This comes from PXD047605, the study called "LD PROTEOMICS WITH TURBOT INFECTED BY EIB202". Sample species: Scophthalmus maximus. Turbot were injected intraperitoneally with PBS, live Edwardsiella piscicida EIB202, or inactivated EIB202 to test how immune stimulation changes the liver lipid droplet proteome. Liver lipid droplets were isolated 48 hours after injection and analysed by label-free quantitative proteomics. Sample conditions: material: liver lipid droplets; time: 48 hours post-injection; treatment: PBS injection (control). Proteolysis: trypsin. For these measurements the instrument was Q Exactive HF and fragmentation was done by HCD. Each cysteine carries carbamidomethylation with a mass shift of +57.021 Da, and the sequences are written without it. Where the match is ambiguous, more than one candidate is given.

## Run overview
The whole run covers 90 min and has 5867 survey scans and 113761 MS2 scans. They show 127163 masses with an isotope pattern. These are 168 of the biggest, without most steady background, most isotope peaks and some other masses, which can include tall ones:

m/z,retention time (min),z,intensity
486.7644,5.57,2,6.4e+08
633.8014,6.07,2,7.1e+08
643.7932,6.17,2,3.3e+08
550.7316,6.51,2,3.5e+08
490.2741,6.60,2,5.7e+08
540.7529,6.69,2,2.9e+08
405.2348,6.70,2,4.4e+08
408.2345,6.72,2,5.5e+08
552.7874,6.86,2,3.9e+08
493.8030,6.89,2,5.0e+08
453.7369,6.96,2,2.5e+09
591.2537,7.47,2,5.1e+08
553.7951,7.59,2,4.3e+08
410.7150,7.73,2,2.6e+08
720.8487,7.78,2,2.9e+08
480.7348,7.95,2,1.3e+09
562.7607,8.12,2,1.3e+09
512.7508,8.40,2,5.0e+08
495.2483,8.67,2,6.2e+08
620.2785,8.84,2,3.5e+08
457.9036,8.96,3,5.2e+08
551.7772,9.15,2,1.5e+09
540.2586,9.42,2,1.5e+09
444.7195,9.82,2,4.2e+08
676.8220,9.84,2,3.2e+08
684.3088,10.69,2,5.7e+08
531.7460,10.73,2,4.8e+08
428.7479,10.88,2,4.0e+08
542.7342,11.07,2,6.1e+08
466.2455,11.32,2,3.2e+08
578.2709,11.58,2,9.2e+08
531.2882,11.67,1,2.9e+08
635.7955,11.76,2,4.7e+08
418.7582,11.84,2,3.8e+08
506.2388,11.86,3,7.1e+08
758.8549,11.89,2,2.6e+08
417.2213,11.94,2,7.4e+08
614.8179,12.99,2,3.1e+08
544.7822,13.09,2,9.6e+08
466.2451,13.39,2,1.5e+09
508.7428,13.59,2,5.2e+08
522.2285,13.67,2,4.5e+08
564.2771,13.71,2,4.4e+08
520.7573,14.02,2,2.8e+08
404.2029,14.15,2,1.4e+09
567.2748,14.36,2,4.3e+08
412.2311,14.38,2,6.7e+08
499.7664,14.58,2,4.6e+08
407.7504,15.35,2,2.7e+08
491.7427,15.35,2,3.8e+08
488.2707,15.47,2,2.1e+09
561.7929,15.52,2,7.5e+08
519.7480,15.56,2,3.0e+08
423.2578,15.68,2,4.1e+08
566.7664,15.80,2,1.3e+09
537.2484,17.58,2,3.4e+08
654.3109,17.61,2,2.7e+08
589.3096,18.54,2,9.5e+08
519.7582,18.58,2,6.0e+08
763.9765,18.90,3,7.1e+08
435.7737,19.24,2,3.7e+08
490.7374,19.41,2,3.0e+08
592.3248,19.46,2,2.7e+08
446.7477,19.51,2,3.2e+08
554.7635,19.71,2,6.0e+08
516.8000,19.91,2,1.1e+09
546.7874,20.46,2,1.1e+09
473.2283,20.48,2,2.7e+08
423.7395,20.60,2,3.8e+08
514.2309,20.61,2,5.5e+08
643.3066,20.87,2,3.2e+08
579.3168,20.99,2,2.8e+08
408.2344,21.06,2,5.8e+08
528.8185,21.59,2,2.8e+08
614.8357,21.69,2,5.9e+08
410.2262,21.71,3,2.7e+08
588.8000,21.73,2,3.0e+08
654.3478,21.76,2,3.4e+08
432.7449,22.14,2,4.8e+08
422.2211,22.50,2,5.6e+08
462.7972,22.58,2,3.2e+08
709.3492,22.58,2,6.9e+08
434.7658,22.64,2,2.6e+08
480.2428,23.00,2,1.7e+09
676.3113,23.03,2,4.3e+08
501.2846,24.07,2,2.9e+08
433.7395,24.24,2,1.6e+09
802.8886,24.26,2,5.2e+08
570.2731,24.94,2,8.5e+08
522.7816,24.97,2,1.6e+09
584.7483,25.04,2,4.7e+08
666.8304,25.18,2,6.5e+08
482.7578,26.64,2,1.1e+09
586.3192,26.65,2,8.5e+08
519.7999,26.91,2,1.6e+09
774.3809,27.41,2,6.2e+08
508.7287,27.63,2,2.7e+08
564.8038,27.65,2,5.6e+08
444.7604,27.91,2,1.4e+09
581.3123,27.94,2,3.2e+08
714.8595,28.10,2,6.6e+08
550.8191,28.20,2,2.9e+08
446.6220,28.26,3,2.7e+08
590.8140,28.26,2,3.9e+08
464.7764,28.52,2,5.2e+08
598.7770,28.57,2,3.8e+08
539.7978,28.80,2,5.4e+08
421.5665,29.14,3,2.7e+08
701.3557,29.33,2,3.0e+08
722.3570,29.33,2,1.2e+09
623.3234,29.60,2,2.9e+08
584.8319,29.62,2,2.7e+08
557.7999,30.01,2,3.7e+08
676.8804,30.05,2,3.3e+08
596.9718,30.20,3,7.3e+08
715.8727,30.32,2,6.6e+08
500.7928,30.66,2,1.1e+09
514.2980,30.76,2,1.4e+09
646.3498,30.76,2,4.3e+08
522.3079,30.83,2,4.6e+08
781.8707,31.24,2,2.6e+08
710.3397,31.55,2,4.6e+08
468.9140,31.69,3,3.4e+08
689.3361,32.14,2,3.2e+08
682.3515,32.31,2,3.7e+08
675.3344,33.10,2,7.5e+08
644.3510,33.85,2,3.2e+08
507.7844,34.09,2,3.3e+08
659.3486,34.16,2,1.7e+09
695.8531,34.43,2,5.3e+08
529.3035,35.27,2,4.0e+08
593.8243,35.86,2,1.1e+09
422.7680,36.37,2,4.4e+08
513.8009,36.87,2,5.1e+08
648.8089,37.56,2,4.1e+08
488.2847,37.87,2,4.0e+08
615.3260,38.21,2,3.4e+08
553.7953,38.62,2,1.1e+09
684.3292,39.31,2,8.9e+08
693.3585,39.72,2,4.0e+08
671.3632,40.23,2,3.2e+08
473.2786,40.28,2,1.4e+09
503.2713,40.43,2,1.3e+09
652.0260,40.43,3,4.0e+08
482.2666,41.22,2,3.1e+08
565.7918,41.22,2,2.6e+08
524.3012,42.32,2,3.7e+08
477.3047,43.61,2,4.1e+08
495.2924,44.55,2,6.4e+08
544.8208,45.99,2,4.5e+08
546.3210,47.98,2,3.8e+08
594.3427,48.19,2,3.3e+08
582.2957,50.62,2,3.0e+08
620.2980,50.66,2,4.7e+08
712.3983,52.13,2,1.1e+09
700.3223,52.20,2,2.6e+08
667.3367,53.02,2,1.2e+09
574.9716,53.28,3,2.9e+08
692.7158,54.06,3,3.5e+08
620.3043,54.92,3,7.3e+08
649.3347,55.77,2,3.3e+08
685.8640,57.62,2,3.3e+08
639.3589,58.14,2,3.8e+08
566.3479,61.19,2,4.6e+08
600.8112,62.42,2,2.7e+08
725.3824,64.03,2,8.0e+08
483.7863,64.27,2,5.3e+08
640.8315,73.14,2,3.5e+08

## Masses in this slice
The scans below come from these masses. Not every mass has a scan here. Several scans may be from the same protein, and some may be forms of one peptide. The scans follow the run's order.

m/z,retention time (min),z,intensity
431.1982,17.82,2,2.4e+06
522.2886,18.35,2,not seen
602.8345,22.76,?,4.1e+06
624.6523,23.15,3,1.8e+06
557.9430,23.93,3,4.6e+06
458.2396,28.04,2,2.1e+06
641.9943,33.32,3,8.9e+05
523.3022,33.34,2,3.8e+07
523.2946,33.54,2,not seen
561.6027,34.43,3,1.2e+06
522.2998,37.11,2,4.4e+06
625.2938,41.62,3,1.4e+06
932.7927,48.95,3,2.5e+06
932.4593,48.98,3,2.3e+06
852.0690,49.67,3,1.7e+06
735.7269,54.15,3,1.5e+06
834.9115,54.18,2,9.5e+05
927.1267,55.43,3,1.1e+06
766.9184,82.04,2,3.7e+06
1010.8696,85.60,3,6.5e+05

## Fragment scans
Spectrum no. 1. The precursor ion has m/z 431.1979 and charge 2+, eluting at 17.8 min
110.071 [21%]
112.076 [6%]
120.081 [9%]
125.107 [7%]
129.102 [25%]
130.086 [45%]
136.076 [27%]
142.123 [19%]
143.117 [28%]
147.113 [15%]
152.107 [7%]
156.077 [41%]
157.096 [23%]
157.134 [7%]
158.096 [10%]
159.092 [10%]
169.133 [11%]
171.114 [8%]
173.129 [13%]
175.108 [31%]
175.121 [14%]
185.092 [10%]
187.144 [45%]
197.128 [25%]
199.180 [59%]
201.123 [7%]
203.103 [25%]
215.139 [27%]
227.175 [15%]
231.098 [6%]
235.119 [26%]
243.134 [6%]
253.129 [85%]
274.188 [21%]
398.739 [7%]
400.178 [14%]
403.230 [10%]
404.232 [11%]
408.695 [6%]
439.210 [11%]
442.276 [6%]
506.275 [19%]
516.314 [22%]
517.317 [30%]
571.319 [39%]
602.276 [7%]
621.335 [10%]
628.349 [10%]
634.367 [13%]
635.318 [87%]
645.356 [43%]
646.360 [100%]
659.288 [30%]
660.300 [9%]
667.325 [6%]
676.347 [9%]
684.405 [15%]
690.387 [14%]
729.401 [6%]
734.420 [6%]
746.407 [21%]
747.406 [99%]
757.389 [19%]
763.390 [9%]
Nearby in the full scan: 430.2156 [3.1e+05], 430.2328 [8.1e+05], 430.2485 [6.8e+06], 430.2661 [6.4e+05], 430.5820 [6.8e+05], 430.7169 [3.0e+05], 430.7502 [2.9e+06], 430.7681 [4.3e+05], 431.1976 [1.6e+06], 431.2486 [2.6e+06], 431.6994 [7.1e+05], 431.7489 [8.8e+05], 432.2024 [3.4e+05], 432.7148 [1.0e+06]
Fragment assignments:
110.07 Imm-H
136.08 Imm-Y
156.08 y1
159.09 Imm-W
175.11 a2
185.09 b2-H2O
203.10 b2
235.12 y2-H2O
253.13 y2
439.21 y3
602.28 y4
659.29 y5
Possible peptides: {"TTGYWPH": "near certain"}
Protein: Putative inactive hydroxysteroid dehydrogenase-like protein 1 (SMAX5B_000157, A0A2U9CUQ4)

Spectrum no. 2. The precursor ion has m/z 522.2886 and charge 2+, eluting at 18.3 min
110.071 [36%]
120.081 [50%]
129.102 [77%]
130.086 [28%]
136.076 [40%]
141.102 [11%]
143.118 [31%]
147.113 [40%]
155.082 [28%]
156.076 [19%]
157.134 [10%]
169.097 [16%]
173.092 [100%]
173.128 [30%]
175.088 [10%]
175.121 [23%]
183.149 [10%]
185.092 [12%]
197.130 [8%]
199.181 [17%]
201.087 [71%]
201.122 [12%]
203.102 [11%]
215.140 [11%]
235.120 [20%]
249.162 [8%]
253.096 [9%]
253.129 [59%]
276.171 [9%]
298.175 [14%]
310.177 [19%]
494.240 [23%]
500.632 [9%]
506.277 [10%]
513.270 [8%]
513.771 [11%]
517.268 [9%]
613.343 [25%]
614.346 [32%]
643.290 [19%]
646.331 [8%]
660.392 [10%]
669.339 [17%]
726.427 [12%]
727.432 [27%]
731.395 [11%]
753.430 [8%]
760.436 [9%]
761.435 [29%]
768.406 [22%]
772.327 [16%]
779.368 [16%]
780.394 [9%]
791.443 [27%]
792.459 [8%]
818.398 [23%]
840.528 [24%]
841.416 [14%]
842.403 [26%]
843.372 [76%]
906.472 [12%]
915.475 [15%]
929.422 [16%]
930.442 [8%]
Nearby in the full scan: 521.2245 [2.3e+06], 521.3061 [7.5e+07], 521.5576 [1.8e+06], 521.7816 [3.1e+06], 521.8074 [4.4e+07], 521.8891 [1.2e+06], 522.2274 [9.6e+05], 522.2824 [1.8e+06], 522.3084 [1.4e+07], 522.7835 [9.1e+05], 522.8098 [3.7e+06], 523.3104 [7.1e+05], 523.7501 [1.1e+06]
Fragment assignments:
110.07 Imm-H
120.08 Imm-F
136.08 Imm-Y
156.08 y1
235.12 y2-H2O
253.13 y2
276.17 b2
506.28 y5
513.77 precursor-NH3²⁺
669.34 y6
768.41 y7
791.44 b7
915.48 y8
Possible peptides: {"KFVYGPVPH": "near certain"}
Protein: Putative dual specificity protein phosphatase 22-A-like (SMAX5B_012491, A0A2U9BCG7)

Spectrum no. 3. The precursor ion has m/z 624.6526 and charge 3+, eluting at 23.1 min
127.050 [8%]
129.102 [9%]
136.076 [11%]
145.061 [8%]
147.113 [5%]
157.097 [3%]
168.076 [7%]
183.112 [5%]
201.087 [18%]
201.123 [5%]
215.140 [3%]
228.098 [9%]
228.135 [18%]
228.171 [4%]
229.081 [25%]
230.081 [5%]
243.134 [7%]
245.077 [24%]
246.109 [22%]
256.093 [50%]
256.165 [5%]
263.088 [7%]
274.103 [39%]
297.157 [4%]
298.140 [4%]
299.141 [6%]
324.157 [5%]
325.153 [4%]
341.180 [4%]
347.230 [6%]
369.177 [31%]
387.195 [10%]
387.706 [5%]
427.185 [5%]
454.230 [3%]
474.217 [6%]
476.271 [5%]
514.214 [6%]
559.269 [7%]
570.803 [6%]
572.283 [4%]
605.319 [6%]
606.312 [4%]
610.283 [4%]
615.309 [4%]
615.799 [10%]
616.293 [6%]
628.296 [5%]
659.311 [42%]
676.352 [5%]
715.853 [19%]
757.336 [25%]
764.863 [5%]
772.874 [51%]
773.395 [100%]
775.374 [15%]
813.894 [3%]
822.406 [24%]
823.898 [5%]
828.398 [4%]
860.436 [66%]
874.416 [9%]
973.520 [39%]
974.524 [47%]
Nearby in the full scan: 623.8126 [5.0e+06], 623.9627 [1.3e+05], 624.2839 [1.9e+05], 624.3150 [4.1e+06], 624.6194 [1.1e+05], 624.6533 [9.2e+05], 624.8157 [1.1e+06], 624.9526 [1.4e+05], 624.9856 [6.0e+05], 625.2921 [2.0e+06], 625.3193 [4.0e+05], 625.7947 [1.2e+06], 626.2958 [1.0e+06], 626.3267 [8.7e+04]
Fragment assignments:
228.14 b3
572.28 y10²⁺
615.80 y11²⁺
659.31 y12²⁺
715.85 y13²⁺
772.87 y14²⁺
813.89 y15-NH3²⁺
822.41 y15²⁺
Possible peptides: {"GAVVNISSGACCRPLPGR picked at isotope +1": "very likely"}
Protein: Putative inactive hydroxysteroid dehydrogenase-like protein 1 (SMAX5B_000157, A0A2U9CUQ4)

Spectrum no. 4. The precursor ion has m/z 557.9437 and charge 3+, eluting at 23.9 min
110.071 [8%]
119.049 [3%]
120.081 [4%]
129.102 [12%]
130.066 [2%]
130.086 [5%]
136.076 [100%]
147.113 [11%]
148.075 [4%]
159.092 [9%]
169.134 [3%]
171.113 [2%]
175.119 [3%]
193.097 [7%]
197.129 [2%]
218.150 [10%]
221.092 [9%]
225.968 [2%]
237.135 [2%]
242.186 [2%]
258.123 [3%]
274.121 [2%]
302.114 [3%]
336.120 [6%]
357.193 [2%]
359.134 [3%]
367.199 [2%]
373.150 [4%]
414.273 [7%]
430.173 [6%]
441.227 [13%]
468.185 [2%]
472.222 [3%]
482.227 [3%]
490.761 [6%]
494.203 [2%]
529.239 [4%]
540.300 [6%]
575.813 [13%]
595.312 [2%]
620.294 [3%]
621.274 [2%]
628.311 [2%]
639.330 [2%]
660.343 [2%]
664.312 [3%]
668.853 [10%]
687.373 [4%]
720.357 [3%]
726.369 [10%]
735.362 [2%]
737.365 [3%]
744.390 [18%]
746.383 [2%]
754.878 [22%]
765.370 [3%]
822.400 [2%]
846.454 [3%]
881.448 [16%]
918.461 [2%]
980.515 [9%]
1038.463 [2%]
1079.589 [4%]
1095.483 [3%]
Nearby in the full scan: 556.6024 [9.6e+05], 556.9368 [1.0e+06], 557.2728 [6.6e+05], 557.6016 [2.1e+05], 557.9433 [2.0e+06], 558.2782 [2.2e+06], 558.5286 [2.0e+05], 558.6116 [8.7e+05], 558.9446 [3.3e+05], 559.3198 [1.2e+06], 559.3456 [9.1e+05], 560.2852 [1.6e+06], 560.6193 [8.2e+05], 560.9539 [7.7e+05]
Fragment assignments:
110.07 Imm-H
129.10 y1-H2O
130.09 y1-NH3
136.08 Imm-Y
147.11 y1
159.09 Imm-W
169.13 int(PV-CO)
171.11 int(AV)
193.10 a2
197.13 int(PV)
218.15 y2
221.09 b2
237.14 int(VH)
258.12 int(WA)
274.12 int(DW-CO)
302.11 int(DW)
336.12 b3
357.19 int(WAV)
359.13 int(GDW)
373.15 int(DWA)
414.27 y4
430.17 int(GDWA)
441.23 y9²⁺
472.22 int(DWAV)
490.76 y10²⁺
540.30 y11²⁺
575.81 y12²⁺
660.34 y13-NH3²⁺
668.85 y13²⁺
687.37 y7
726.37 y14²⁺
744.39 y8
754.88 y15²⁺
881.45 y9
980.52 y10
1079.59 y11
Possible peptides: {"YGDWAVVHGGSEPVAK": "near certain"}
Protein: Putative inactive hydroxysteroid dehydrogenase-like protein 1 (SMAX5B_000157, A0A2U9CUQ4)

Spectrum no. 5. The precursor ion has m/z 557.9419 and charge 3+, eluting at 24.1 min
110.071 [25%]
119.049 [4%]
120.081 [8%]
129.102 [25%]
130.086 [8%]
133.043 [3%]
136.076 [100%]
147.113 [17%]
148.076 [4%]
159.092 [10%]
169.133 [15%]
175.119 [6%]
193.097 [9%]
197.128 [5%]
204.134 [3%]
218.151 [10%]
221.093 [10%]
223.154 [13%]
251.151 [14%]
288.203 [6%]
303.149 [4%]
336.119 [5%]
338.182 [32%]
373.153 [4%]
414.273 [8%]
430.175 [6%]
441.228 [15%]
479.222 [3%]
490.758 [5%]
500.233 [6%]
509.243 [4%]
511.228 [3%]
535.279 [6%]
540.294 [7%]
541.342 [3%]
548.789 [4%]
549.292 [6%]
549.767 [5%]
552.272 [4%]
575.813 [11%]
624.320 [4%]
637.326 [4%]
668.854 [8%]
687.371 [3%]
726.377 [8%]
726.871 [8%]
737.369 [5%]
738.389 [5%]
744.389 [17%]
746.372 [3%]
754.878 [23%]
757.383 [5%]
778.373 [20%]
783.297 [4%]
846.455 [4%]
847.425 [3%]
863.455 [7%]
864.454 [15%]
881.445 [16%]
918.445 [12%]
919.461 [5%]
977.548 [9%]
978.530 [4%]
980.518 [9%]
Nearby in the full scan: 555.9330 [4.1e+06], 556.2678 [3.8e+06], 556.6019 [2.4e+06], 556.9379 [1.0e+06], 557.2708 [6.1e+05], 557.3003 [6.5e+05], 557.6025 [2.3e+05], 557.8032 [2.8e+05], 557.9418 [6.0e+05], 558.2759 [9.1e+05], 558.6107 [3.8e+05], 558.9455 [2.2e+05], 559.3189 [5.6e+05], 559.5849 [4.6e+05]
Same precursor as scan 4 and at about the same time. Recurring here: that scan's y9²⁺, y10, y10²⁺, y11²⁺, y12²⁺, y13²⁺, y14²⁺ and y15²⁺.
Fragment assignments:
110.07 Imm-H
129.10 y1-H2O
130.09 y1-NH3
136.08 Imm-Y
147.11 y1
159.09 Imm-W
169.13 int(PV-CO)
193.10 a2
197.13 int(PV)
218.15 y2
221.09 b2
336.12 b3
373.15 int(DWA)
414.27 y4
430.18 int(GDWA)
441.23 y9²⁺
490.76 y10²⁺
540.29 y11²⁺
552.27 precursor-NH3³⁺
575.81 y12²⁺
668.85 y13²⁺
687.37 y7
726.38 y14²⁺
744.39 y8
746.37 y15-NH3²⁺
754.88 y15²⁺
881.45 y9
980.52 y10
Possible peptides: {"YGDWAVVHGGSEPVAK": "near certain"}
Protein: Putative inactive hydroxysteroid dehydrogenase-like protein 1 (SMAX5B_000157, A0A2U9CUQ4)

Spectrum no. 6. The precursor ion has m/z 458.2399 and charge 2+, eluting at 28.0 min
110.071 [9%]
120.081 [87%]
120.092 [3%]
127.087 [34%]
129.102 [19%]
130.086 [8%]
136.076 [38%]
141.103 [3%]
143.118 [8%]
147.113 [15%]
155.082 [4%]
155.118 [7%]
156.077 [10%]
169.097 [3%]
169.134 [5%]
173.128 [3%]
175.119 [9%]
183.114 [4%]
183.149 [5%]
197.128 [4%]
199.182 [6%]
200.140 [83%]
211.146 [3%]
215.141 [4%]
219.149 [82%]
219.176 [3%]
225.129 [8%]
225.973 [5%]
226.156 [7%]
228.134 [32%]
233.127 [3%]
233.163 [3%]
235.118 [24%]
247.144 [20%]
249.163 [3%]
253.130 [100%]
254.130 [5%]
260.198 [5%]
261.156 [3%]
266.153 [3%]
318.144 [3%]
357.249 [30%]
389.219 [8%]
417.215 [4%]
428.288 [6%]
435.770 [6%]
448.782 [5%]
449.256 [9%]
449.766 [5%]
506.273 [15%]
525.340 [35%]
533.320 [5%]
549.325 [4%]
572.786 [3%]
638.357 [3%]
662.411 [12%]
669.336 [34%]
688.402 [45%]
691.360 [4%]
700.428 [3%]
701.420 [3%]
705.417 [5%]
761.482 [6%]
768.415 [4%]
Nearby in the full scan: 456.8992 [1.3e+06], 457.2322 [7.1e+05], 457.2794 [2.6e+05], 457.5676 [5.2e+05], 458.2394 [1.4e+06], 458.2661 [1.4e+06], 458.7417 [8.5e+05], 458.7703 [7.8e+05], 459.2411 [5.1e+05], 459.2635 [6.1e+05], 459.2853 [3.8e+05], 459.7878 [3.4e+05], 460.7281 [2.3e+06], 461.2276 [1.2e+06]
Compared with scan 2, this peptide measures about 128.10 Da lighter. Shared peaks include that scan's y1, y2, y5 and y6.
Fragment assignments:
110.07 Imm-H
120.08 Imm-F
127.09 int(GP-CO)
136.08 Imm-Y
155.08 int(GP)
156.08 y1
169.13 int(PV-CO)
197.13 int(PV)
219.15 a2
225.13 y4²⁺
235.12 y2-H2O
247.14 b2
253.13 y2
318.14 int(YGP)
417.22 int(VYGP)
449.26 y4
506.27 y5
669.34 y6
Possible peptides: {"FVYGPVPH": "near certain"}
Protein: Putative dual specificity protein phosphatase 22-A-like (SMAX5B_012491, A0A2U9BCG7)

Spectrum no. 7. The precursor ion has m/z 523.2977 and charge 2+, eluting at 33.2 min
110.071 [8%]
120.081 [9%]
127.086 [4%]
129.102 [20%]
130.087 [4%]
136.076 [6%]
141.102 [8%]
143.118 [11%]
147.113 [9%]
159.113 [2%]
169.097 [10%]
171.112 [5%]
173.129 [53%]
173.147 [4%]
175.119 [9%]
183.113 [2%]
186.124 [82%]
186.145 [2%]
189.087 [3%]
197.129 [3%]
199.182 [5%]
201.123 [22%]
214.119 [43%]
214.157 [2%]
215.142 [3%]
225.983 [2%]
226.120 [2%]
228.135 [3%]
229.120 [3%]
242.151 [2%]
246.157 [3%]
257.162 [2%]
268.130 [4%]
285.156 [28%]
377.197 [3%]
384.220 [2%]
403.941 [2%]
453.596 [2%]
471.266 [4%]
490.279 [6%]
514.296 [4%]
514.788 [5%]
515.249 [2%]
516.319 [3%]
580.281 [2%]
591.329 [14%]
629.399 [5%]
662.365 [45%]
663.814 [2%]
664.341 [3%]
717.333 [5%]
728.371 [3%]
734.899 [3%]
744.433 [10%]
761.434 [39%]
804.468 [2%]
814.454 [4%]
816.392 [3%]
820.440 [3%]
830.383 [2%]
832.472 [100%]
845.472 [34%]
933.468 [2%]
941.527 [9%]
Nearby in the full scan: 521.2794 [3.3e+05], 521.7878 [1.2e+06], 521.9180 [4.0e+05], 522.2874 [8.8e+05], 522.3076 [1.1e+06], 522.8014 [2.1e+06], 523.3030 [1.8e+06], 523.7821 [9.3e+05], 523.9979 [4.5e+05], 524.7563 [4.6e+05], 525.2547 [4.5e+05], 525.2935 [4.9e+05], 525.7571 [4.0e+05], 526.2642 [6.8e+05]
Fragment assignments:
143.12 int(VA-CO)
171.11 int(VA)
175.12 y1
186.12 a2
214.12 b2
242.15 int(AVA)
246.16 y2
257.16 a3
268.13 b3-NH3
285.16 b3
377.20 y3
384.22 b4
490.28 y4
591.33 y5
662.37 y6
761.43 y7
814.45 y8-H2O
832.47 y8
Possible peptides: {"NVAVATLMAR": "near certain"}
Protein: Putative inactive hydroxysteroid dehydrogenase-like protein 1 (SMAX5B_000157, A0A2U9CUQ4)

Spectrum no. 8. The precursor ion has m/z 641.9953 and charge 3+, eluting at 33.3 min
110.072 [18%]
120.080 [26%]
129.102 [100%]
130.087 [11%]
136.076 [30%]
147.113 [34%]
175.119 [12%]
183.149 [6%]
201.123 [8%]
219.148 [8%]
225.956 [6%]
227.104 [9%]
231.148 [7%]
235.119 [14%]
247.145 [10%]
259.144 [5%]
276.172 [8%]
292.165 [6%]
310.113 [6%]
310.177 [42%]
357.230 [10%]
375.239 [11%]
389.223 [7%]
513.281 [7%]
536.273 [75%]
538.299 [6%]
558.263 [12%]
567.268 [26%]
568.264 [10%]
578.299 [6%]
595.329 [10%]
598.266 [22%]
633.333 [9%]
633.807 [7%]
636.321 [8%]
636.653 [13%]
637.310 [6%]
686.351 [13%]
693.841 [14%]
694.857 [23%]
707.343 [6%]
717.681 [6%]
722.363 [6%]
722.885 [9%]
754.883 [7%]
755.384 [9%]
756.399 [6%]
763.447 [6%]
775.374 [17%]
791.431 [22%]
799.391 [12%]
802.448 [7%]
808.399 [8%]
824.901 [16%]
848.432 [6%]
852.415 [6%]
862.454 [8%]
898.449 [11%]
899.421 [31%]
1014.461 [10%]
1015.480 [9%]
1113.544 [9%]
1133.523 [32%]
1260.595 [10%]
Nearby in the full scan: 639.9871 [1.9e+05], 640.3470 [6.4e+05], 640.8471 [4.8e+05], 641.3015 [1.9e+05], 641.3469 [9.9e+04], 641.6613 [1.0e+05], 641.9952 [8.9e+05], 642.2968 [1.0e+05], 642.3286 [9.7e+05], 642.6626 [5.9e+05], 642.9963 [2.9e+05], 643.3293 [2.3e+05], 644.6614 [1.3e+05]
Fragment assignments:
110.07 Imm-H
120.08 Imm-F
129.10 y1-H2O
130.09 y1-NH3
136.08 Imm-Y
147.11 y1
219.15 int(FV-CO)
227.10 int(PE)
235.12 int(PH)
247.15 int(FV)
259.14 b2-NH3
276.17 b2
292.17 y2-H2O
310.18 y2
357.23 b3-H2O
375.24 b3
513.28 b9²⁺
536.27 y4
538.30 b4
558.26 y9-H2O²⁺
567.27 y9²⁺
578.30 b5-NH3
595.33 b5
598.27 int(PHTFD)
636.32 precursor-NH3³⁺
636.65 precursor-NH3³⁺ M+1
686.35 b12-NH3²⁺
693.84 y12²⁺
694.86 b12²⁺
775.37 y13²⁺
799.39 b14-NH3²⁺
824.90 y14²⁺
898.45 y15²⁺
899.42 y7
1133.52 y9
Possible peptides: {"KFVYGPVPHTFDPEYK": "near certain"}
Protein: Putative dual specificity protein phosphatase 22-A-like (SMAX5B_012491, A0A2U9BCG7)

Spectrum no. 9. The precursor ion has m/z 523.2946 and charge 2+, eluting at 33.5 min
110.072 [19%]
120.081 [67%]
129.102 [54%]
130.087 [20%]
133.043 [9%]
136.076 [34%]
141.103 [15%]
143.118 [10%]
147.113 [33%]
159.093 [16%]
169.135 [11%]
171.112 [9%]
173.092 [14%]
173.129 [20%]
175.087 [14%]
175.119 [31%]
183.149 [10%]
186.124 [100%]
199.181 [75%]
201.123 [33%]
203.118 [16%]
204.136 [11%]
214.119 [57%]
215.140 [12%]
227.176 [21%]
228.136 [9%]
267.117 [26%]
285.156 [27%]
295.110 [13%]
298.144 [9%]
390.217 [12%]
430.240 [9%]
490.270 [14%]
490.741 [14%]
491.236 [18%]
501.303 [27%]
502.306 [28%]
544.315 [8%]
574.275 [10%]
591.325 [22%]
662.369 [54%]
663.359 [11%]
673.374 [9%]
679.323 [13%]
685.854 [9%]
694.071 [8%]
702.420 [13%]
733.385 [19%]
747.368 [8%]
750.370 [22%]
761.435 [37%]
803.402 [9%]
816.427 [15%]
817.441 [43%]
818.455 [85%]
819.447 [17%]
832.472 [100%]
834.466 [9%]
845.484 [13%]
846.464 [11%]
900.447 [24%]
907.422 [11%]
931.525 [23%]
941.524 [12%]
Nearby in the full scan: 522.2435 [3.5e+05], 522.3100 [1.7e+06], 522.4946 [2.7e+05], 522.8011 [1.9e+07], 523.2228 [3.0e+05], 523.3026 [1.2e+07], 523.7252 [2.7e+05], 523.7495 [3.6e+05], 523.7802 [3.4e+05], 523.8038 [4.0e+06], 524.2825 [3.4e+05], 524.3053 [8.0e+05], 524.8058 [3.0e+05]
Same precursor as scan 7 and at about the same time. Recurring here: that scan's b2, b3, y1, y5, y6, y7 and y8.
Fragment assignments:
175.12 y1
186.12 a2
214.12 b2
285.16 b3
591.33 y5
662.37 y6
761.44 y7
832.47 y8
Possible peptides: {"NVAVATLMAR": "near certain"}
Protein: Putative inactive hydroxysteroid dehydrogenase-like protein 1 (SMAX5B_000157, A0A2U9CUQ4)

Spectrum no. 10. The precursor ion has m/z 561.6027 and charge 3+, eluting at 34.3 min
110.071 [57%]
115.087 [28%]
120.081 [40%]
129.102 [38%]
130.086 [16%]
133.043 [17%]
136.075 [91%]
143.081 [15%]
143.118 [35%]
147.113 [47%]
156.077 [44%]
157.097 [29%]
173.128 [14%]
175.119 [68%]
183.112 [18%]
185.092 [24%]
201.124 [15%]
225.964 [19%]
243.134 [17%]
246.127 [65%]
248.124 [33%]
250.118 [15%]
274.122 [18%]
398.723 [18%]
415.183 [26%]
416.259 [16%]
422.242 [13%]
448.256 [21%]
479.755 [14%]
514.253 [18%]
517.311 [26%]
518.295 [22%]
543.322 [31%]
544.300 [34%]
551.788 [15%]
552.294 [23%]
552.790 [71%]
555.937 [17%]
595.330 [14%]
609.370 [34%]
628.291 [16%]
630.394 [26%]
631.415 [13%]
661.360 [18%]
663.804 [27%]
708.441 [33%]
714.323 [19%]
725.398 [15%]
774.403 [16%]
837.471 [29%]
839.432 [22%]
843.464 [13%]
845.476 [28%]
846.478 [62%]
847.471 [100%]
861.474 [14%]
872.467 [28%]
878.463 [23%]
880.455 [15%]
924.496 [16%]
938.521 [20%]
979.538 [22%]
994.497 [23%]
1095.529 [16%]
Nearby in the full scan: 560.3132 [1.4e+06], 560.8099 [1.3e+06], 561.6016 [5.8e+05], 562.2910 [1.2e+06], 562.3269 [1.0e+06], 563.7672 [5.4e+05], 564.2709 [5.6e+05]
Fragment assignments:
110.07 Imm-H
115.09 a2
120.08 Imm-F
133.04 Imm-C(cam)
136.08 Imm-Y
143.08 b2
175.12 y1
555.94 precursor-NH3³⁺
628.29 y10²⁺
663.80 y11²⁺
714.32 y12²⁺
774.40 y6
994.50 y8
1095.53 y9
Possible peptides: {"AALTACTGYLDHFSR": "likely"}
Protein: Putative inactive hydroxysteroid dehydrogenase-like protein 1 (SMAX5B_000157, A0A2U9CUQ4), if the peptide is right

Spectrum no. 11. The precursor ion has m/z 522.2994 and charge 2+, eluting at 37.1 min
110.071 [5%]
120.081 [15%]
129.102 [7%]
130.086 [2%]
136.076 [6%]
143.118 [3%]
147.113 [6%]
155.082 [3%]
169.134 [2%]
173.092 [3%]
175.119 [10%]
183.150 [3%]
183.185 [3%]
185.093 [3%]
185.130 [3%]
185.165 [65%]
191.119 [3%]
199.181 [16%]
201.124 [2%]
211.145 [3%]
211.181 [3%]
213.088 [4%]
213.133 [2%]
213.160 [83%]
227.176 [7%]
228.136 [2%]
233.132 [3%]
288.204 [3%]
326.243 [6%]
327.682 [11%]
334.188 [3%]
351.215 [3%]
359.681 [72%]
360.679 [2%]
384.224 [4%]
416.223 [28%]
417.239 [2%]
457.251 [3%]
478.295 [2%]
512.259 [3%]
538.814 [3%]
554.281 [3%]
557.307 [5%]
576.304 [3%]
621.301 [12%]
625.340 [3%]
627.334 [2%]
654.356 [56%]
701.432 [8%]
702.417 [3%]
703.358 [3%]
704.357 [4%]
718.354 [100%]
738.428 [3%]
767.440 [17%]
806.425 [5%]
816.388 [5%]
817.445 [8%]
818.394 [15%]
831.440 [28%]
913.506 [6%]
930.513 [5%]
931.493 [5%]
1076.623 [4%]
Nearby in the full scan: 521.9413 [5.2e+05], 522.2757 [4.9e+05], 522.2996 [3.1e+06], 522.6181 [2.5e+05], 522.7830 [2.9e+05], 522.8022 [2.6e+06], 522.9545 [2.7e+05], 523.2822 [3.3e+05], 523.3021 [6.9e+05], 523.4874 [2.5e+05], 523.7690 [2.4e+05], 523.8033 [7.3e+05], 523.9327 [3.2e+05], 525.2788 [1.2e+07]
Fragment assignments:
155.08 int(PG)
175.12 y1
183.15 int(LP-CO)
185.17 a2
211.15 int(LP)
213.16 b2
326.24 b3
327.68 y6-CH4SO²⁺
359.68 y6²⁺
384.22 y7-CH4SO²⁺
416.22 y7²⁺
557.31 y5-CH4SO
621.30 y5
654.36 y6-CH4SO
718.35 y6
767.44 y7-CH4SO
831.44 y7
930.51 y8
Possible peptides: {"LVLPGM[Oxidation]LER": "near certain"}
Protein: Putative inactive hydroxysteroid dehydrogenase-like protein 1 (SMAX5B_000157, A0A2U9CUQ4)

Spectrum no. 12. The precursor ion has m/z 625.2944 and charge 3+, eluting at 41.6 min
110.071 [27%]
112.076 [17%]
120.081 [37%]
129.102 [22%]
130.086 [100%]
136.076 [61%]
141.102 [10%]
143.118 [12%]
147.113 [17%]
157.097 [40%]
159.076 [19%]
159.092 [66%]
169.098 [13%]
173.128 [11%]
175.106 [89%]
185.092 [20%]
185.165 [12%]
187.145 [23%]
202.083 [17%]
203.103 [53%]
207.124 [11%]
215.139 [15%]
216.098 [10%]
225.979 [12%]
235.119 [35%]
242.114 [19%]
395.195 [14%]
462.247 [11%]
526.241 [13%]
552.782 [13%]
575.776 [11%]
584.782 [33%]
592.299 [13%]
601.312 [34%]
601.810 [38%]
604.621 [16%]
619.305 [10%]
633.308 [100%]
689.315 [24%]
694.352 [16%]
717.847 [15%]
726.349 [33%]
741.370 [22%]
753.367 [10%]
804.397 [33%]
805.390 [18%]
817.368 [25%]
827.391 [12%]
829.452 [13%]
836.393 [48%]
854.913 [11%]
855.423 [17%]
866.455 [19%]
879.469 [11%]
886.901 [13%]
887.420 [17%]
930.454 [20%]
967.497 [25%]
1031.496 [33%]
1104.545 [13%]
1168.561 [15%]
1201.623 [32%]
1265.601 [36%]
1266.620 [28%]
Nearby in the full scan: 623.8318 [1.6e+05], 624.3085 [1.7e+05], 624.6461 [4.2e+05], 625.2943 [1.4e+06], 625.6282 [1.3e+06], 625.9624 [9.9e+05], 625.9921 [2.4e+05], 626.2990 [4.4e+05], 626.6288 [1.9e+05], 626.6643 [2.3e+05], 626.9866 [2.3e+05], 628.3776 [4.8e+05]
Compared with scan 1, this peptide measures about 1012.48 Da heavier. Shared peaks include scan 1's b2. Shifted by that mass: scan 1's y1 to 1168.56 (y9 here), y2 to 1265.60 (y10 here).
Fragment assignments:
110.07 Imm-H
120.08 Imm-F
136.08 Imm-Y
159.08 int(TG)
159.09 Imm-W
175.11 a2
185.09 b2-H2O
187.15 int(TL-CO)
203.10 b2
215.14 int(TL)
235.12 y3²⁺
242.11 b3-H2O
462.25 y4-CH4SO
526.24 y4
552.78 y9-CH4SO²⁺
575.78 y9-H2O²⁺
584.78 y9²⁺
601.31 y10-CH4SO²⁺
601.81 y10-CH4SO²⁺ M+1
633.31 y10²⁺
689.32 y5
694.35 y11-CH4SO²⁺
717.85 y11-NH3²⁺
726.35 y11²⁺
753.37 y6-CH4SO
804.40 y13-CH4SO²⁺
817.37 y6
827.39 y13-H2O²⁺
836.39 y13²⁺
866.46 y7-CH4SO
930.45 y7
967.50 y8-CH4SO
1031.50 y8
1168.56 y9
1265.60 y10
Possible peptides: {"TTGYWPHTLQYGFM[Oxidation]R": "near certain"}
Protein: Putative inactive hydroxysteroid dehydrogenase-like protein 1 (SMAX5B_000157, A0A2U9CUQ4)

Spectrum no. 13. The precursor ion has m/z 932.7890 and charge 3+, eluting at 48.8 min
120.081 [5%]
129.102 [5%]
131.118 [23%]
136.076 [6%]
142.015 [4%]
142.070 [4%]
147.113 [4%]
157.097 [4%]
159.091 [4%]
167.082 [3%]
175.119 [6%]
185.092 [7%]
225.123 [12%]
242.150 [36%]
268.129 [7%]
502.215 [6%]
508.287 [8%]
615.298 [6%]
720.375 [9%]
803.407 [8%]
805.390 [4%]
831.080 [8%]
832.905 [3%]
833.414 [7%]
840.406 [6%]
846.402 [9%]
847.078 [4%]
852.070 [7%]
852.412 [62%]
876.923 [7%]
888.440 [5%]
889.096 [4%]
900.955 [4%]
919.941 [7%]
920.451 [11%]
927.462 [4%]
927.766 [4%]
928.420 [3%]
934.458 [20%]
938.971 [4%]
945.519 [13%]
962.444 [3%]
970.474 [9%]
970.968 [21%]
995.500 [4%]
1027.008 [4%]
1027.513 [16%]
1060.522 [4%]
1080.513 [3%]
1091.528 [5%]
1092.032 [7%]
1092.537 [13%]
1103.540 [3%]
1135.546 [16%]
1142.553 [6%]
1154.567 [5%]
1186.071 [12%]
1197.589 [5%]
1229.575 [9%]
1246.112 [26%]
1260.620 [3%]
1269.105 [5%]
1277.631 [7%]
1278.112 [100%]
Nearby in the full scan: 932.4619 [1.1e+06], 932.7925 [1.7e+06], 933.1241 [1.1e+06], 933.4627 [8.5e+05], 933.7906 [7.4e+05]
Fragment assignments:
136.08 Imm-Y
159.09 Imm-W
175.12 y1
225.12 b2-NH3
242.15 b2
502.22 int(PSTSE)
508.29 y4
615.30 int(PSTSEL)
720.38 y6
832.91 y14²⁺
833.41 y14²⁺ M+1
919.94 y16²⁺
945.52 y8
970.47 y17²⁺
970.97 y17²⁺ M+1
1027.01 y18²⁺
1027.51 b10-NH3
1091.53 y19²⁺
1092.03 y19²⁺ M+1
1092.54 y9
1135.55 b21-H2O²⁺
1269.11 y23-NH3²⁺
1277.63 y23²⁺
Possible peptides: {"IQPSTSELTSSGESWLM[Oxidation]PKPDVYAR picked at isotope +1": "very likely"}
Protein: Putative inactive hydroxysteroid dehydrogenase-like protein 1 (SMAX5B_000157, A0A2U9CUQ4)

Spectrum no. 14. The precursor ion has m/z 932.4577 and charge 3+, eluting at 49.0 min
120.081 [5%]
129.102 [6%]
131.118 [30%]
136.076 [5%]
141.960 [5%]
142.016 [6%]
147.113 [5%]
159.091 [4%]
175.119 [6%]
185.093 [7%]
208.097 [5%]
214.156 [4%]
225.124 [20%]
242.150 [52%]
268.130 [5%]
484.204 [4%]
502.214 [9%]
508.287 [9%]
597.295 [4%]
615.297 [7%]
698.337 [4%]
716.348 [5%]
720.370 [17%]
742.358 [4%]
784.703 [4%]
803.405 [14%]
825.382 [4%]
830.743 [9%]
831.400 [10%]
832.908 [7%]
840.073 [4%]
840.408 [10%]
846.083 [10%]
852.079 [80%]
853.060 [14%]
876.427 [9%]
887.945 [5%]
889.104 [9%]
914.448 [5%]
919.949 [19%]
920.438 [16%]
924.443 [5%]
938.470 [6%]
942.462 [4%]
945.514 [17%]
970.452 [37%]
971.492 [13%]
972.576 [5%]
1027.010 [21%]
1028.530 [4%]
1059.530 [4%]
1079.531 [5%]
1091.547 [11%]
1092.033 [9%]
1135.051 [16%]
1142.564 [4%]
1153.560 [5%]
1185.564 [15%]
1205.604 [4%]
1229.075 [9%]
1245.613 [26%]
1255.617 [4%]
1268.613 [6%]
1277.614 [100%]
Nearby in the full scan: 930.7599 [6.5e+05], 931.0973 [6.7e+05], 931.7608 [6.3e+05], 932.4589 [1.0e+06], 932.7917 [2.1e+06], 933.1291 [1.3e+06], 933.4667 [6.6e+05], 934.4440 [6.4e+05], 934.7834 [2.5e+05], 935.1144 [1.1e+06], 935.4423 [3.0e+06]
Fragment assignments:
136.08 Imm-Y
159.09 Imm-W
175.12 y1
185.09 int(PS)
214.16 a2
225.12 b2-NH3
242.15 b2
502.21 int(PSTSE)
508.29 y4
597.30 b6-NH3
615.30 int(PSTSEL)
720.37 y6
832.91 y14²⁺
852.08 y23³⁺
876.43 y15²⁺
887.95 y16-CH4SO²⁺
919.95 y16²⁺
938.47 y17-CH4SO²⁺
945.51 y8
970.45 y17²⁺
1027.01 y18²⁺
1059.53 y19-CH4SO²⁺
1091.55 y19²⁺
1135.05 y20²⁺
1185.56 y21²⁺
1229.08 y22²⁺
1245.61 y23-CH4SO²⁺
1268.61 y23-H2O²⁺
1277.61 y23²⁺
Possible peptides: {"IQPSTSELTSSGESWLM[Oxidation]PKPDVYAR": "near certain"}
Protein: Putative inactive hydroxysteroid dehydrogenase-like protein 1 (SMAX5B_000157, A0A2U9CUQ4)

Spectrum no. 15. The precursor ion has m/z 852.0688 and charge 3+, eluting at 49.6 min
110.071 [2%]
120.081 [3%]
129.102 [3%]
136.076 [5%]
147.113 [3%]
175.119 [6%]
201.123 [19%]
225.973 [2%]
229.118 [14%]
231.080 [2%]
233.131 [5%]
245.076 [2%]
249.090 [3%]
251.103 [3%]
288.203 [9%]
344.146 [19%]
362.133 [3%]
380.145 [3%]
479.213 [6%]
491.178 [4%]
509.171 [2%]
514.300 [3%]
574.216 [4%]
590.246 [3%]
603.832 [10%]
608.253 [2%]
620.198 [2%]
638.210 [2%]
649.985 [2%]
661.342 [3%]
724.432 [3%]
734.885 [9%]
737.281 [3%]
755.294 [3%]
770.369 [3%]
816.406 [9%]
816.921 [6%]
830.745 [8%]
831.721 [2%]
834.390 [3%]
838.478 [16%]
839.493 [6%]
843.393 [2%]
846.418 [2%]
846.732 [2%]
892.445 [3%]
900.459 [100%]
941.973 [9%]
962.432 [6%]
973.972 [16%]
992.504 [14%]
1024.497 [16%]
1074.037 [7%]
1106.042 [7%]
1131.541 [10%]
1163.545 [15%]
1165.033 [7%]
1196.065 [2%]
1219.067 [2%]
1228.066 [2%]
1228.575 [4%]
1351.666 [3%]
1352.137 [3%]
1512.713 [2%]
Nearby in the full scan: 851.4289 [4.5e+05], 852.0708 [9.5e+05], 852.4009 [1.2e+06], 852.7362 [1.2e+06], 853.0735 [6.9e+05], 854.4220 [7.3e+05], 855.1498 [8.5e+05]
Fragment assignments:
120.08 Imm-F
136.08 Imm-Y
175.12 y1
201.12 a2
229.12 b2
231.08 int(TM[Oxidation]-H2O)
245.08 int(ED)
249.09 int(TM[Oxidation])
288.20 y2
344.15 b3
362.13 int(DYT-H2O)
380.15 int(DYT)
514.30 y4
590.25 b5-H2O
603.83 y10²⁺
608.25 b5
661.34 y11²⁺
724.43 y6
734.89 y12²⁺
737.28 b6-H2O
755.29 b6
816.41 y13²⁺
838.48 y7
900.46 y15²⁺
941.97 y16-CH4SO²⁺
973.97 y16²⁺
992.50 y17-CH4SO²⁺
1024.50 y17²⁺
1074.04 y18-CH4SO²⁺
1106.04 y18²⁺
1131.54 y19-CH4SO²⁺
1163.55 y19²⁺
1196.07 y20-CH4SO²⁺
1219.07 y20-H2O²⁺
1228.07 y20²⁺
1228.58 y20²⁺ M+1
Possible peptides: {"VEDYTM[Oxidation]PAYFDRPDNPLPEIR": "near certain"}
Protein: Putative dual specificity protein phosphatase 22-A-like (SMAX5B_012491, A0A2U9BCG7)

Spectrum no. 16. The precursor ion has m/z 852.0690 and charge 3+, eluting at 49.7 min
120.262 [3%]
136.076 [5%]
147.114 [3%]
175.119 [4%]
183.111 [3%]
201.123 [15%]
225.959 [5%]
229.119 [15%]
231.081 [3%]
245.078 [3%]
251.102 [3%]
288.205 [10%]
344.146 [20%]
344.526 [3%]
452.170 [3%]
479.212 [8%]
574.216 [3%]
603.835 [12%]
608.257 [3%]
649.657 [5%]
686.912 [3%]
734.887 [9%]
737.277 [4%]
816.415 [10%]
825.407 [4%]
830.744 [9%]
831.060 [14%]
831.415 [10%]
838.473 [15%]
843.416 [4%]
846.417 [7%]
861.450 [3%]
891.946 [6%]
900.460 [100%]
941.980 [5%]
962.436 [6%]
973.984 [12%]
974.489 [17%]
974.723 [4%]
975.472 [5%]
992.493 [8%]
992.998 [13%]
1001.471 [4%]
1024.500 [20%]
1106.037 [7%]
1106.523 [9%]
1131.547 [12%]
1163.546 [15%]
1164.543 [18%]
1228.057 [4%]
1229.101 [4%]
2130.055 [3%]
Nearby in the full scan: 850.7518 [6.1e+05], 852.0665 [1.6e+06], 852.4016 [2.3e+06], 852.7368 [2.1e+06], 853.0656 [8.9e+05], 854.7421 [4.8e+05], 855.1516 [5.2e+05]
Same precursor as scan 15 and at about the same time. Recurring here: that scan's y12²⁺, y13²⁺, y15²⁺, y16²⁺, y17²⁺, y18²⁺, y19²⁺ and y20²⁺.
Fragment assignments:
136.08 Imm-Y
175.12 y1
201.12 a2
229.12 b2
245.08 int(ED)
288.21 y2
344.15 b3
603.84 y10²⁺
608.26 b5
734.89 y12²⁺
737.28 b6-H2O
816.42 y13²⁺
830.74 precursor-CH4SO³⁺
838.47 y7
843.42 y14-NH3²⁺
891.95 y15-NH3²⁺
900.46 y15²⁺
941.98 y16-CH4SO²⁺
973.98 y16²⁺
974.49 y16²⁺ M+1
1024.50 y17²⁺
1106.04 y18²⁺
1131.55 y19-CH4SO²⁺
1163.55 y19²⁺
1228.06 y20²⁺
Possible peptides: {"VEDYTM[Oxidation]PAYFDRPDNPLPEIR": "near certain"}
Protein: Putative dual specificity protein phosphatase 22-A-like (SMAX5B_012491, A0A2U9BCG7)

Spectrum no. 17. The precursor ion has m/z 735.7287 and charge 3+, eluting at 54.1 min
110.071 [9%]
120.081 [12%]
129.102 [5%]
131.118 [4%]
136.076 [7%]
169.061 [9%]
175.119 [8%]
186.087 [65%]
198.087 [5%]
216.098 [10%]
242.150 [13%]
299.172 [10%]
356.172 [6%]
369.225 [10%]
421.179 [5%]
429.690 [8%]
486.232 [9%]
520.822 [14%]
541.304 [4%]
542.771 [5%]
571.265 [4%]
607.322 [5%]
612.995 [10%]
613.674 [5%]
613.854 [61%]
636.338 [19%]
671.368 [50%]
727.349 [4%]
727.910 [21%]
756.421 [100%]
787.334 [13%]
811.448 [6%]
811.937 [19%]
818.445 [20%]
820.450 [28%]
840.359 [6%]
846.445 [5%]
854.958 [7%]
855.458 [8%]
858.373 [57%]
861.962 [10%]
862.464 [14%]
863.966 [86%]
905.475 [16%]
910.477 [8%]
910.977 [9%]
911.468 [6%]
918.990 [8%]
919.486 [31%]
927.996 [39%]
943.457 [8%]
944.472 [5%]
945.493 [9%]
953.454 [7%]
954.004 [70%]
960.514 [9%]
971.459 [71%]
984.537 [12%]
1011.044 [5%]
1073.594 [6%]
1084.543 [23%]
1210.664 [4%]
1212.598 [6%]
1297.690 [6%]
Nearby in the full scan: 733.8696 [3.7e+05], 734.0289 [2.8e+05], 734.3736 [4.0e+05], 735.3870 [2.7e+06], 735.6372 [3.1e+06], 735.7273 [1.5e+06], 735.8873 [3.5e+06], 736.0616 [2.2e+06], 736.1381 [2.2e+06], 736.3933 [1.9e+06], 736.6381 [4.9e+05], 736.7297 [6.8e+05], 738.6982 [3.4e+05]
Fragment assignments:
110.07 Imm-H
169.06 b2-NH3
175.12 y1
186.09 b2
299.17 b3
636.34 y17³⁺
818.45 y14²⁺
861.96 y15²⁺
862.46 y15²⁺ M+1
905.48 y16²⁺
945.49 y17-NH3²⁺
954.00 y17²⁺
960.51 y8
1073.59 y9
1210.66 y10
1297.69 y11
Possible peptides: {"ANLPSSPLQSHLSQLENLTR": "near certain"}
Protein: Metaxin (F2P81_013850, A0A2U9BTX1)
Probably mixed in: FAHTNSEALLQSQGIDGEGVVLFRPPR (4+), giving b3 356.17, y3 369.23, b5 571.27, b7 787.33, b8 858.37, b9 971.46, b10 1084.54, b11 1212.60

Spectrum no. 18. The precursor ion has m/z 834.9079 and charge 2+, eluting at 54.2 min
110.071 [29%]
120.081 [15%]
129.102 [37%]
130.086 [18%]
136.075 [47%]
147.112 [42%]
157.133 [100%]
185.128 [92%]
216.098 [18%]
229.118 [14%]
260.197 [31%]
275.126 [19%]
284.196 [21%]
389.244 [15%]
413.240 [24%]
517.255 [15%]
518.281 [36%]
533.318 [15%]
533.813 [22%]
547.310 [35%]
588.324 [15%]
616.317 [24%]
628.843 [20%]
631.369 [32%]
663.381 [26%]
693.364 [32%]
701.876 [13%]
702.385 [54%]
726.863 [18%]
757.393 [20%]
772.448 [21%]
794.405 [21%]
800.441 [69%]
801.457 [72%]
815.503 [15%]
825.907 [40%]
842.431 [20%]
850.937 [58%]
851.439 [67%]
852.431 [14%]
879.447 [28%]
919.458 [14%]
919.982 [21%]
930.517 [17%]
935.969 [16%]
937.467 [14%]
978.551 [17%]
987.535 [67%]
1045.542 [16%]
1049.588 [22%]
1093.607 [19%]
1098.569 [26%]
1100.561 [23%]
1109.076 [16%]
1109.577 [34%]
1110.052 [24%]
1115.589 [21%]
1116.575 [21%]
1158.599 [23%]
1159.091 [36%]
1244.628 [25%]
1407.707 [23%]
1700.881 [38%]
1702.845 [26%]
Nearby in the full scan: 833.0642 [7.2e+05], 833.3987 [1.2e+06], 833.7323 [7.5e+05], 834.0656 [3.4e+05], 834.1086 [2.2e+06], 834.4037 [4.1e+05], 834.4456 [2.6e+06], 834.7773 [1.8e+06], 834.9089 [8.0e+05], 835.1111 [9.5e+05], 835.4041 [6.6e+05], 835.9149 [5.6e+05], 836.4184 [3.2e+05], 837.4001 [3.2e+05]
Fragment assignments:
129.10 y1-H2O
130.09 y1-NH3
136.08 Imm-Y
147.11 y1
518.28 y4
631.37 y5
825.91 precursor-H2O²⁺
978.55 y8
1049.59 y9
Possible peptides: {"QGADTM[Oxidation]AYIALLEEK": "likely"}
Protein: Metaxin (F2P81_013850, A0A2U9BTX1), if the peptide is right

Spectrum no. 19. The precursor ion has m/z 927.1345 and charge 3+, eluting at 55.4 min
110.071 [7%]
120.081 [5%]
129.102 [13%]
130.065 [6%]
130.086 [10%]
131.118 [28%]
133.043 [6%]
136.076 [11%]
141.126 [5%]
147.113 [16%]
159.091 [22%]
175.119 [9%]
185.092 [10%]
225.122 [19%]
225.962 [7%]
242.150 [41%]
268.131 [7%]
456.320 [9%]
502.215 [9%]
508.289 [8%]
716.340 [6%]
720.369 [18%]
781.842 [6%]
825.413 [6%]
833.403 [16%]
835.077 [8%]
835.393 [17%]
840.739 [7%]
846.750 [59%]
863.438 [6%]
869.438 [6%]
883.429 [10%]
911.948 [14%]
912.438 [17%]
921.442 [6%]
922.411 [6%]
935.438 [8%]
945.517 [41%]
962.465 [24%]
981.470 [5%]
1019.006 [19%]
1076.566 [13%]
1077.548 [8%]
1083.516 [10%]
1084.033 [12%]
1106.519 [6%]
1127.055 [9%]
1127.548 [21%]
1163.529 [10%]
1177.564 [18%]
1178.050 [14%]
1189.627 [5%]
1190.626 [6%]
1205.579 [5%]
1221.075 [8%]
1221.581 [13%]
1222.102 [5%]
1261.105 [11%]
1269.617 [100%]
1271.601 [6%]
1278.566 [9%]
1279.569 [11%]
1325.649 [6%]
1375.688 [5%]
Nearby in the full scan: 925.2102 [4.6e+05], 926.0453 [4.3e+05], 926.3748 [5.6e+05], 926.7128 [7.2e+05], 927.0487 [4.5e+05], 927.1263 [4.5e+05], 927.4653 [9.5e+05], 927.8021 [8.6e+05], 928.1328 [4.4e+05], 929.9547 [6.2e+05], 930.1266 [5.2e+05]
Relative to scan 14, this peptide measures about 15.97 Da lighter. Shared peaks include scan 14's b2, y1, y4, y6 and y8. Moved by the same mass, divided by the ion's charge: scan 14's y16²⁺ to 911.95, y17²⁺ to 962.47, y18²⁺ to 1019.01, y20²⁺ to 1127.06, y21²⁺ to 1177.56.
Fragment assignments:
136.08 Imm-Y
159.09 Imm-W
175.12 y1
185.09 int(PS)
225.12 b2-NH3
242.15 b2
502.22 int(PSTSE)
508.29 y4
720.37 y6
846.75 y23³⁺
911.95 y16²⁺
921.44 precursor-NH3³⁺
945.52 y8
962.47 y17²⁺
1019.01 y18²⁺
1076.57 y9
1083.52 y19²⁺
1127.06 y20²⁺
1127.55 b21-H2O²⁺
1177.56 y21²⁺
1189.63 y10
1190.63 y10 M+1
1221.08 y22²⁺
1221.58 y22²⁺ M+1
1261.11 y23-NH3²⁺
1269.62 y23²⁺
Possible peptides: {"IQPSTSELTSSGESWLMPKPDVYAR": "very likely"}
Protein: Putative inactive hydroxysteroid dehydrogenase-like protein 1 (SMAX5B_000157, A0A2U9CUQ4)
Probably mixed in: STCDDGSTCCQLLDGSWGCCPLVK (3+), giving y1 147.11, y4 456.32, y7 833.40, y9 1106.52, y10 1163.53, y11 1278.57

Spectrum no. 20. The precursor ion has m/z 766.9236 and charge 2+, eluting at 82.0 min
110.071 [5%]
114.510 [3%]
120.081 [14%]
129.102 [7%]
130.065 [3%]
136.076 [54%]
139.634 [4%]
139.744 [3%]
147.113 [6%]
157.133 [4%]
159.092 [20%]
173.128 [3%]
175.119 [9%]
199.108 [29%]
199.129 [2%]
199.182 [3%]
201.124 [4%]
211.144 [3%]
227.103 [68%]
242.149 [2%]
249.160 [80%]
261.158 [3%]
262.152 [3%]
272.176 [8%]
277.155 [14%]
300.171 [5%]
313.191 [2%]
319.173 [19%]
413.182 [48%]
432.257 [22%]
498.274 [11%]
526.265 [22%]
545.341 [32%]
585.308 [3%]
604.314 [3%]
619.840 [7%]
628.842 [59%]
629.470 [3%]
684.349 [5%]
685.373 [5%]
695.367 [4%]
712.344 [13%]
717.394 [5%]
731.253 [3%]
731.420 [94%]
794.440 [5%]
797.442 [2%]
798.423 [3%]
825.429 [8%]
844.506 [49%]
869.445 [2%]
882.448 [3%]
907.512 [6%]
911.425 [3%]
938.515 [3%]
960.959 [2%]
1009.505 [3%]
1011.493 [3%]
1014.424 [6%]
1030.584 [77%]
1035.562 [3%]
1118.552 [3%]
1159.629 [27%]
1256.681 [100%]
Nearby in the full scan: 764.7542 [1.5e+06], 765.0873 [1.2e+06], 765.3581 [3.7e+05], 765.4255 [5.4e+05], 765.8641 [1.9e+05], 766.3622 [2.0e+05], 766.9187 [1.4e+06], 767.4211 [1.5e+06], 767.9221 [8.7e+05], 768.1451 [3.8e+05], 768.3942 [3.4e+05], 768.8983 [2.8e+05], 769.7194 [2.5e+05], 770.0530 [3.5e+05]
Fragment assignments:
136.08 Imm-Y
159.09 Imm-W
175.12 y1
199.11 int(PE-CO)
211.14 int(IP)
227.10 int(PE)
249.16 a2
262.15 y2
272.18 int(WI-CO)
277.16 b2
300.17 int(WI)
319.17 y3
413.18 int(PEW)
432.26 y4
526.27 int(IPEW)
545.34 y5
619.84 y10-H2O²⁺
628.84 y10²⁺
712.34 int(PEWIW)
731.42 y6
825.43 int(PEWIWI)
844.51 y7
1030.58 y8
1159.63 y9
1256.68 y10
Possible peptides: {"YIPEWIWILGSR": "very likely"}
Protein: Putative inactive hydroxysteroid dehydrogenase-like protein 1 (SMAX5B_000157, A0A2U9CUQ4)

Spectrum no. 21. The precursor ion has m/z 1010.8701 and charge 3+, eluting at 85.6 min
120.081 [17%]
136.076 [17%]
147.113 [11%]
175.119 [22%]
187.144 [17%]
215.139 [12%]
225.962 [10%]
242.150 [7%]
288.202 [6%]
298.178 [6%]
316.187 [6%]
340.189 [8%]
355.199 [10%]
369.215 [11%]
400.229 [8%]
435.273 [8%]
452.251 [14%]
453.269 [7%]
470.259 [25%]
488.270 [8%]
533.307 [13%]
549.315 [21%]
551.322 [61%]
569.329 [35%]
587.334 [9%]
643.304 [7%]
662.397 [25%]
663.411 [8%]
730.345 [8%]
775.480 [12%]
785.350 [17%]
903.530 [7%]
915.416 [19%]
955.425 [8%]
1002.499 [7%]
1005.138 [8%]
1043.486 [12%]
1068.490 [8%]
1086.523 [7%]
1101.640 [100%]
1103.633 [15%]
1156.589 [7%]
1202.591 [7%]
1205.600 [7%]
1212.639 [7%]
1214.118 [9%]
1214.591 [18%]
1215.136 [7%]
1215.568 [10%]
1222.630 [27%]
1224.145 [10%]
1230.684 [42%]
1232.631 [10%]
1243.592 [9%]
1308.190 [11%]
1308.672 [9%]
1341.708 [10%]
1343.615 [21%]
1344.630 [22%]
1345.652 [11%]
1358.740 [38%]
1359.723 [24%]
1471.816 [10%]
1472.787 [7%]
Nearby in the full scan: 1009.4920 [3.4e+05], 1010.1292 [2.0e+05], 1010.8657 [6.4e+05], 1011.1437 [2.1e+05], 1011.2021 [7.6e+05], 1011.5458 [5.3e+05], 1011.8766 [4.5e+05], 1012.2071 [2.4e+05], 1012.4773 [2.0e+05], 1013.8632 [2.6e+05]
Fragment assignments:
120.08 Imm-F
175.12 y1
187.14 a2
215.14 b2
242.15 int(LQ)
288.20 y2
298.18 b3-H2O
316.19 b3
369.22 b4-H2O
435.27 y3
453.27 int(PELL)
470.26 b5-H2O
488.27 b5
549.32 y4
551.32 y9²⁺
569.33 b6-H2O
587.33 b6
662.40 y5
775.48 y6
903.53 y7
1101.64 y9
1214.12 y21-NH3²⁺
1222.63 y21²⁺
1230.68 y10
1341.71 y11-NH3
1358.74 y11
1471.82 y12
Possible peptides: {"TLTATVPELLCGDSTLQEPTQILNFLR": "near certain"}
Protein: Metaxin (F2P81_013850, A0A2U9BTX1)

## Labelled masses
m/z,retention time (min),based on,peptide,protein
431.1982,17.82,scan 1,TTGYWPH,Putative inactive hydroxysteroid dehydrogenase-like protein 1 (A0A2U9CUQ4)
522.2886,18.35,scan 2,KFVYGPVPH,Putative dual specificity protein phosphatase 22-A-like (A0A2U9BCG7)
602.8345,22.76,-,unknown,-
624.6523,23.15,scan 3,GAVVNISSGACCRPLPGR picked at isotope +1,Putative inactive hydroxysteroid dehydrogenase-like protein 1 (A0A2U9CUQ4)
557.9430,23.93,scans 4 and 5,YGDWAVVHGGSEPVAK,Putative inactive hydroxysteroid dehydrogenase-like protein 1 (A0A2U9CUQ4)
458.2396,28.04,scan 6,FVYGPVPH,Putative dual specificity protein phosphatase 22-A-like (A0A2U9BCG7)
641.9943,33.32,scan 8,KFVYGPVPHTFDPEYK,Putative dual specificity protein phosphatase 22-A-like (A0A2U9BCG7)
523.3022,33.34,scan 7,NVAVATLMAR,Putative inactive hydroxysteroid dehydrogenase-like protein 1 (A0A2U9CUQ4)
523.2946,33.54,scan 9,NVAVATLMAR,Putative inactive hydroxysteroid dehydrogenase-like protein 1 (A0A2U9CUQ4)
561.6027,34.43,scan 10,AALTACTGYLDHFSR (uncertain),"Putative inactive hydroxysteroid dehydrogenase-like protein 1 (A0A2U9CUQ4), if the peptide is right"
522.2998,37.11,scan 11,LVLPGM[Oxidation]LER,Putative inactive hydroxysteroid dehydrogenase-like protein 1 (A0A2U9CUQ4)
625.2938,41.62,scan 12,TTGYWPHTLQYGFM[Oxidation]R,Putative inactive hydroxysteroid dehydrogenase-like protein 1 (A0A2U9CUQ4)
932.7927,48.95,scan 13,IQPSTSELTSSGESWLM[Oxidation]PKPDVYAR picked at isotope +1,Putative inactive hydroxysteroid dehydrogenase-like protein 1 (A0A2U9CUQ4)
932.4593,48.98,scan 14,IQPSTSELTSSGESWLM[Oxidation]PKPDVYAR,Putative inactive hydroxysteroid dehydrogenase-like protein 1 (A0A2U9CUQ4)
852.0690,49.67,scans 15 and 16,VEDYTM[Oxidation]PAYFDRPDNPLPEIR,Putative dual specificity protein phosphatase 22-A-like (A0A2U9BCG7)
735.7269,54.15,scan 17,ANLPSSPLQSHLSQLENLTR,Metaxin (A0A2U9BTX1)
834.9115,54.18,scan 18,QGADTM[Oxidation]AYIALLEEK (uncertain),"Metaxin (A0A2U9BTX1), if the peptide is right"
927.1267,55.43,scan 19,IQPSTSELTSSGESWLMPKPDVYAR,Putative inactive hydroxysteroid dehydrogenase-like protein 1 (A0A2U9CUQ4)
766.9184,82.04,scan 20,YIPEWIWILGSR,Putative inactive hydroxysteroid dehydrogenase-like protein 1 (A0A2U9CUQ4)
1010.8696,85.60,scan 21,TLTATVPELLCGDSTLQEPTQILNFLR,Metaxin (A0A2U9BTX1)

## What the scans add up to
- Scans 1, 3, 4, 5, 7, 9, 11, 12, 13, 14, 19 and 20: 8 peptides of Putative inactive hydroxysteroid dehydrogenase-like protein 1 (SMAX5B_000157, A0A2U9CUQ4). These scans cover residues 67-82, 178-196, 199-216, 257-281 and 293-319 of its 325 residues. Scan 10 may belong here too.
- Scans 2, 6, 8, 15 and 16: 4 peptides of Putative dual specificity protein phosphatase 22-A-like (SMAX5B_012491, A0A2U9BCG7). These scans cover residues 30-50 and 123-138 of its 425 residues.
- Scans 17 and 21: 2 peptides of Metaxin (F2P81_013850, A0A2U9BTX1). These scans cover residues 53-79 and 217-236 of its 312 residues. Scan 18 may belong here too.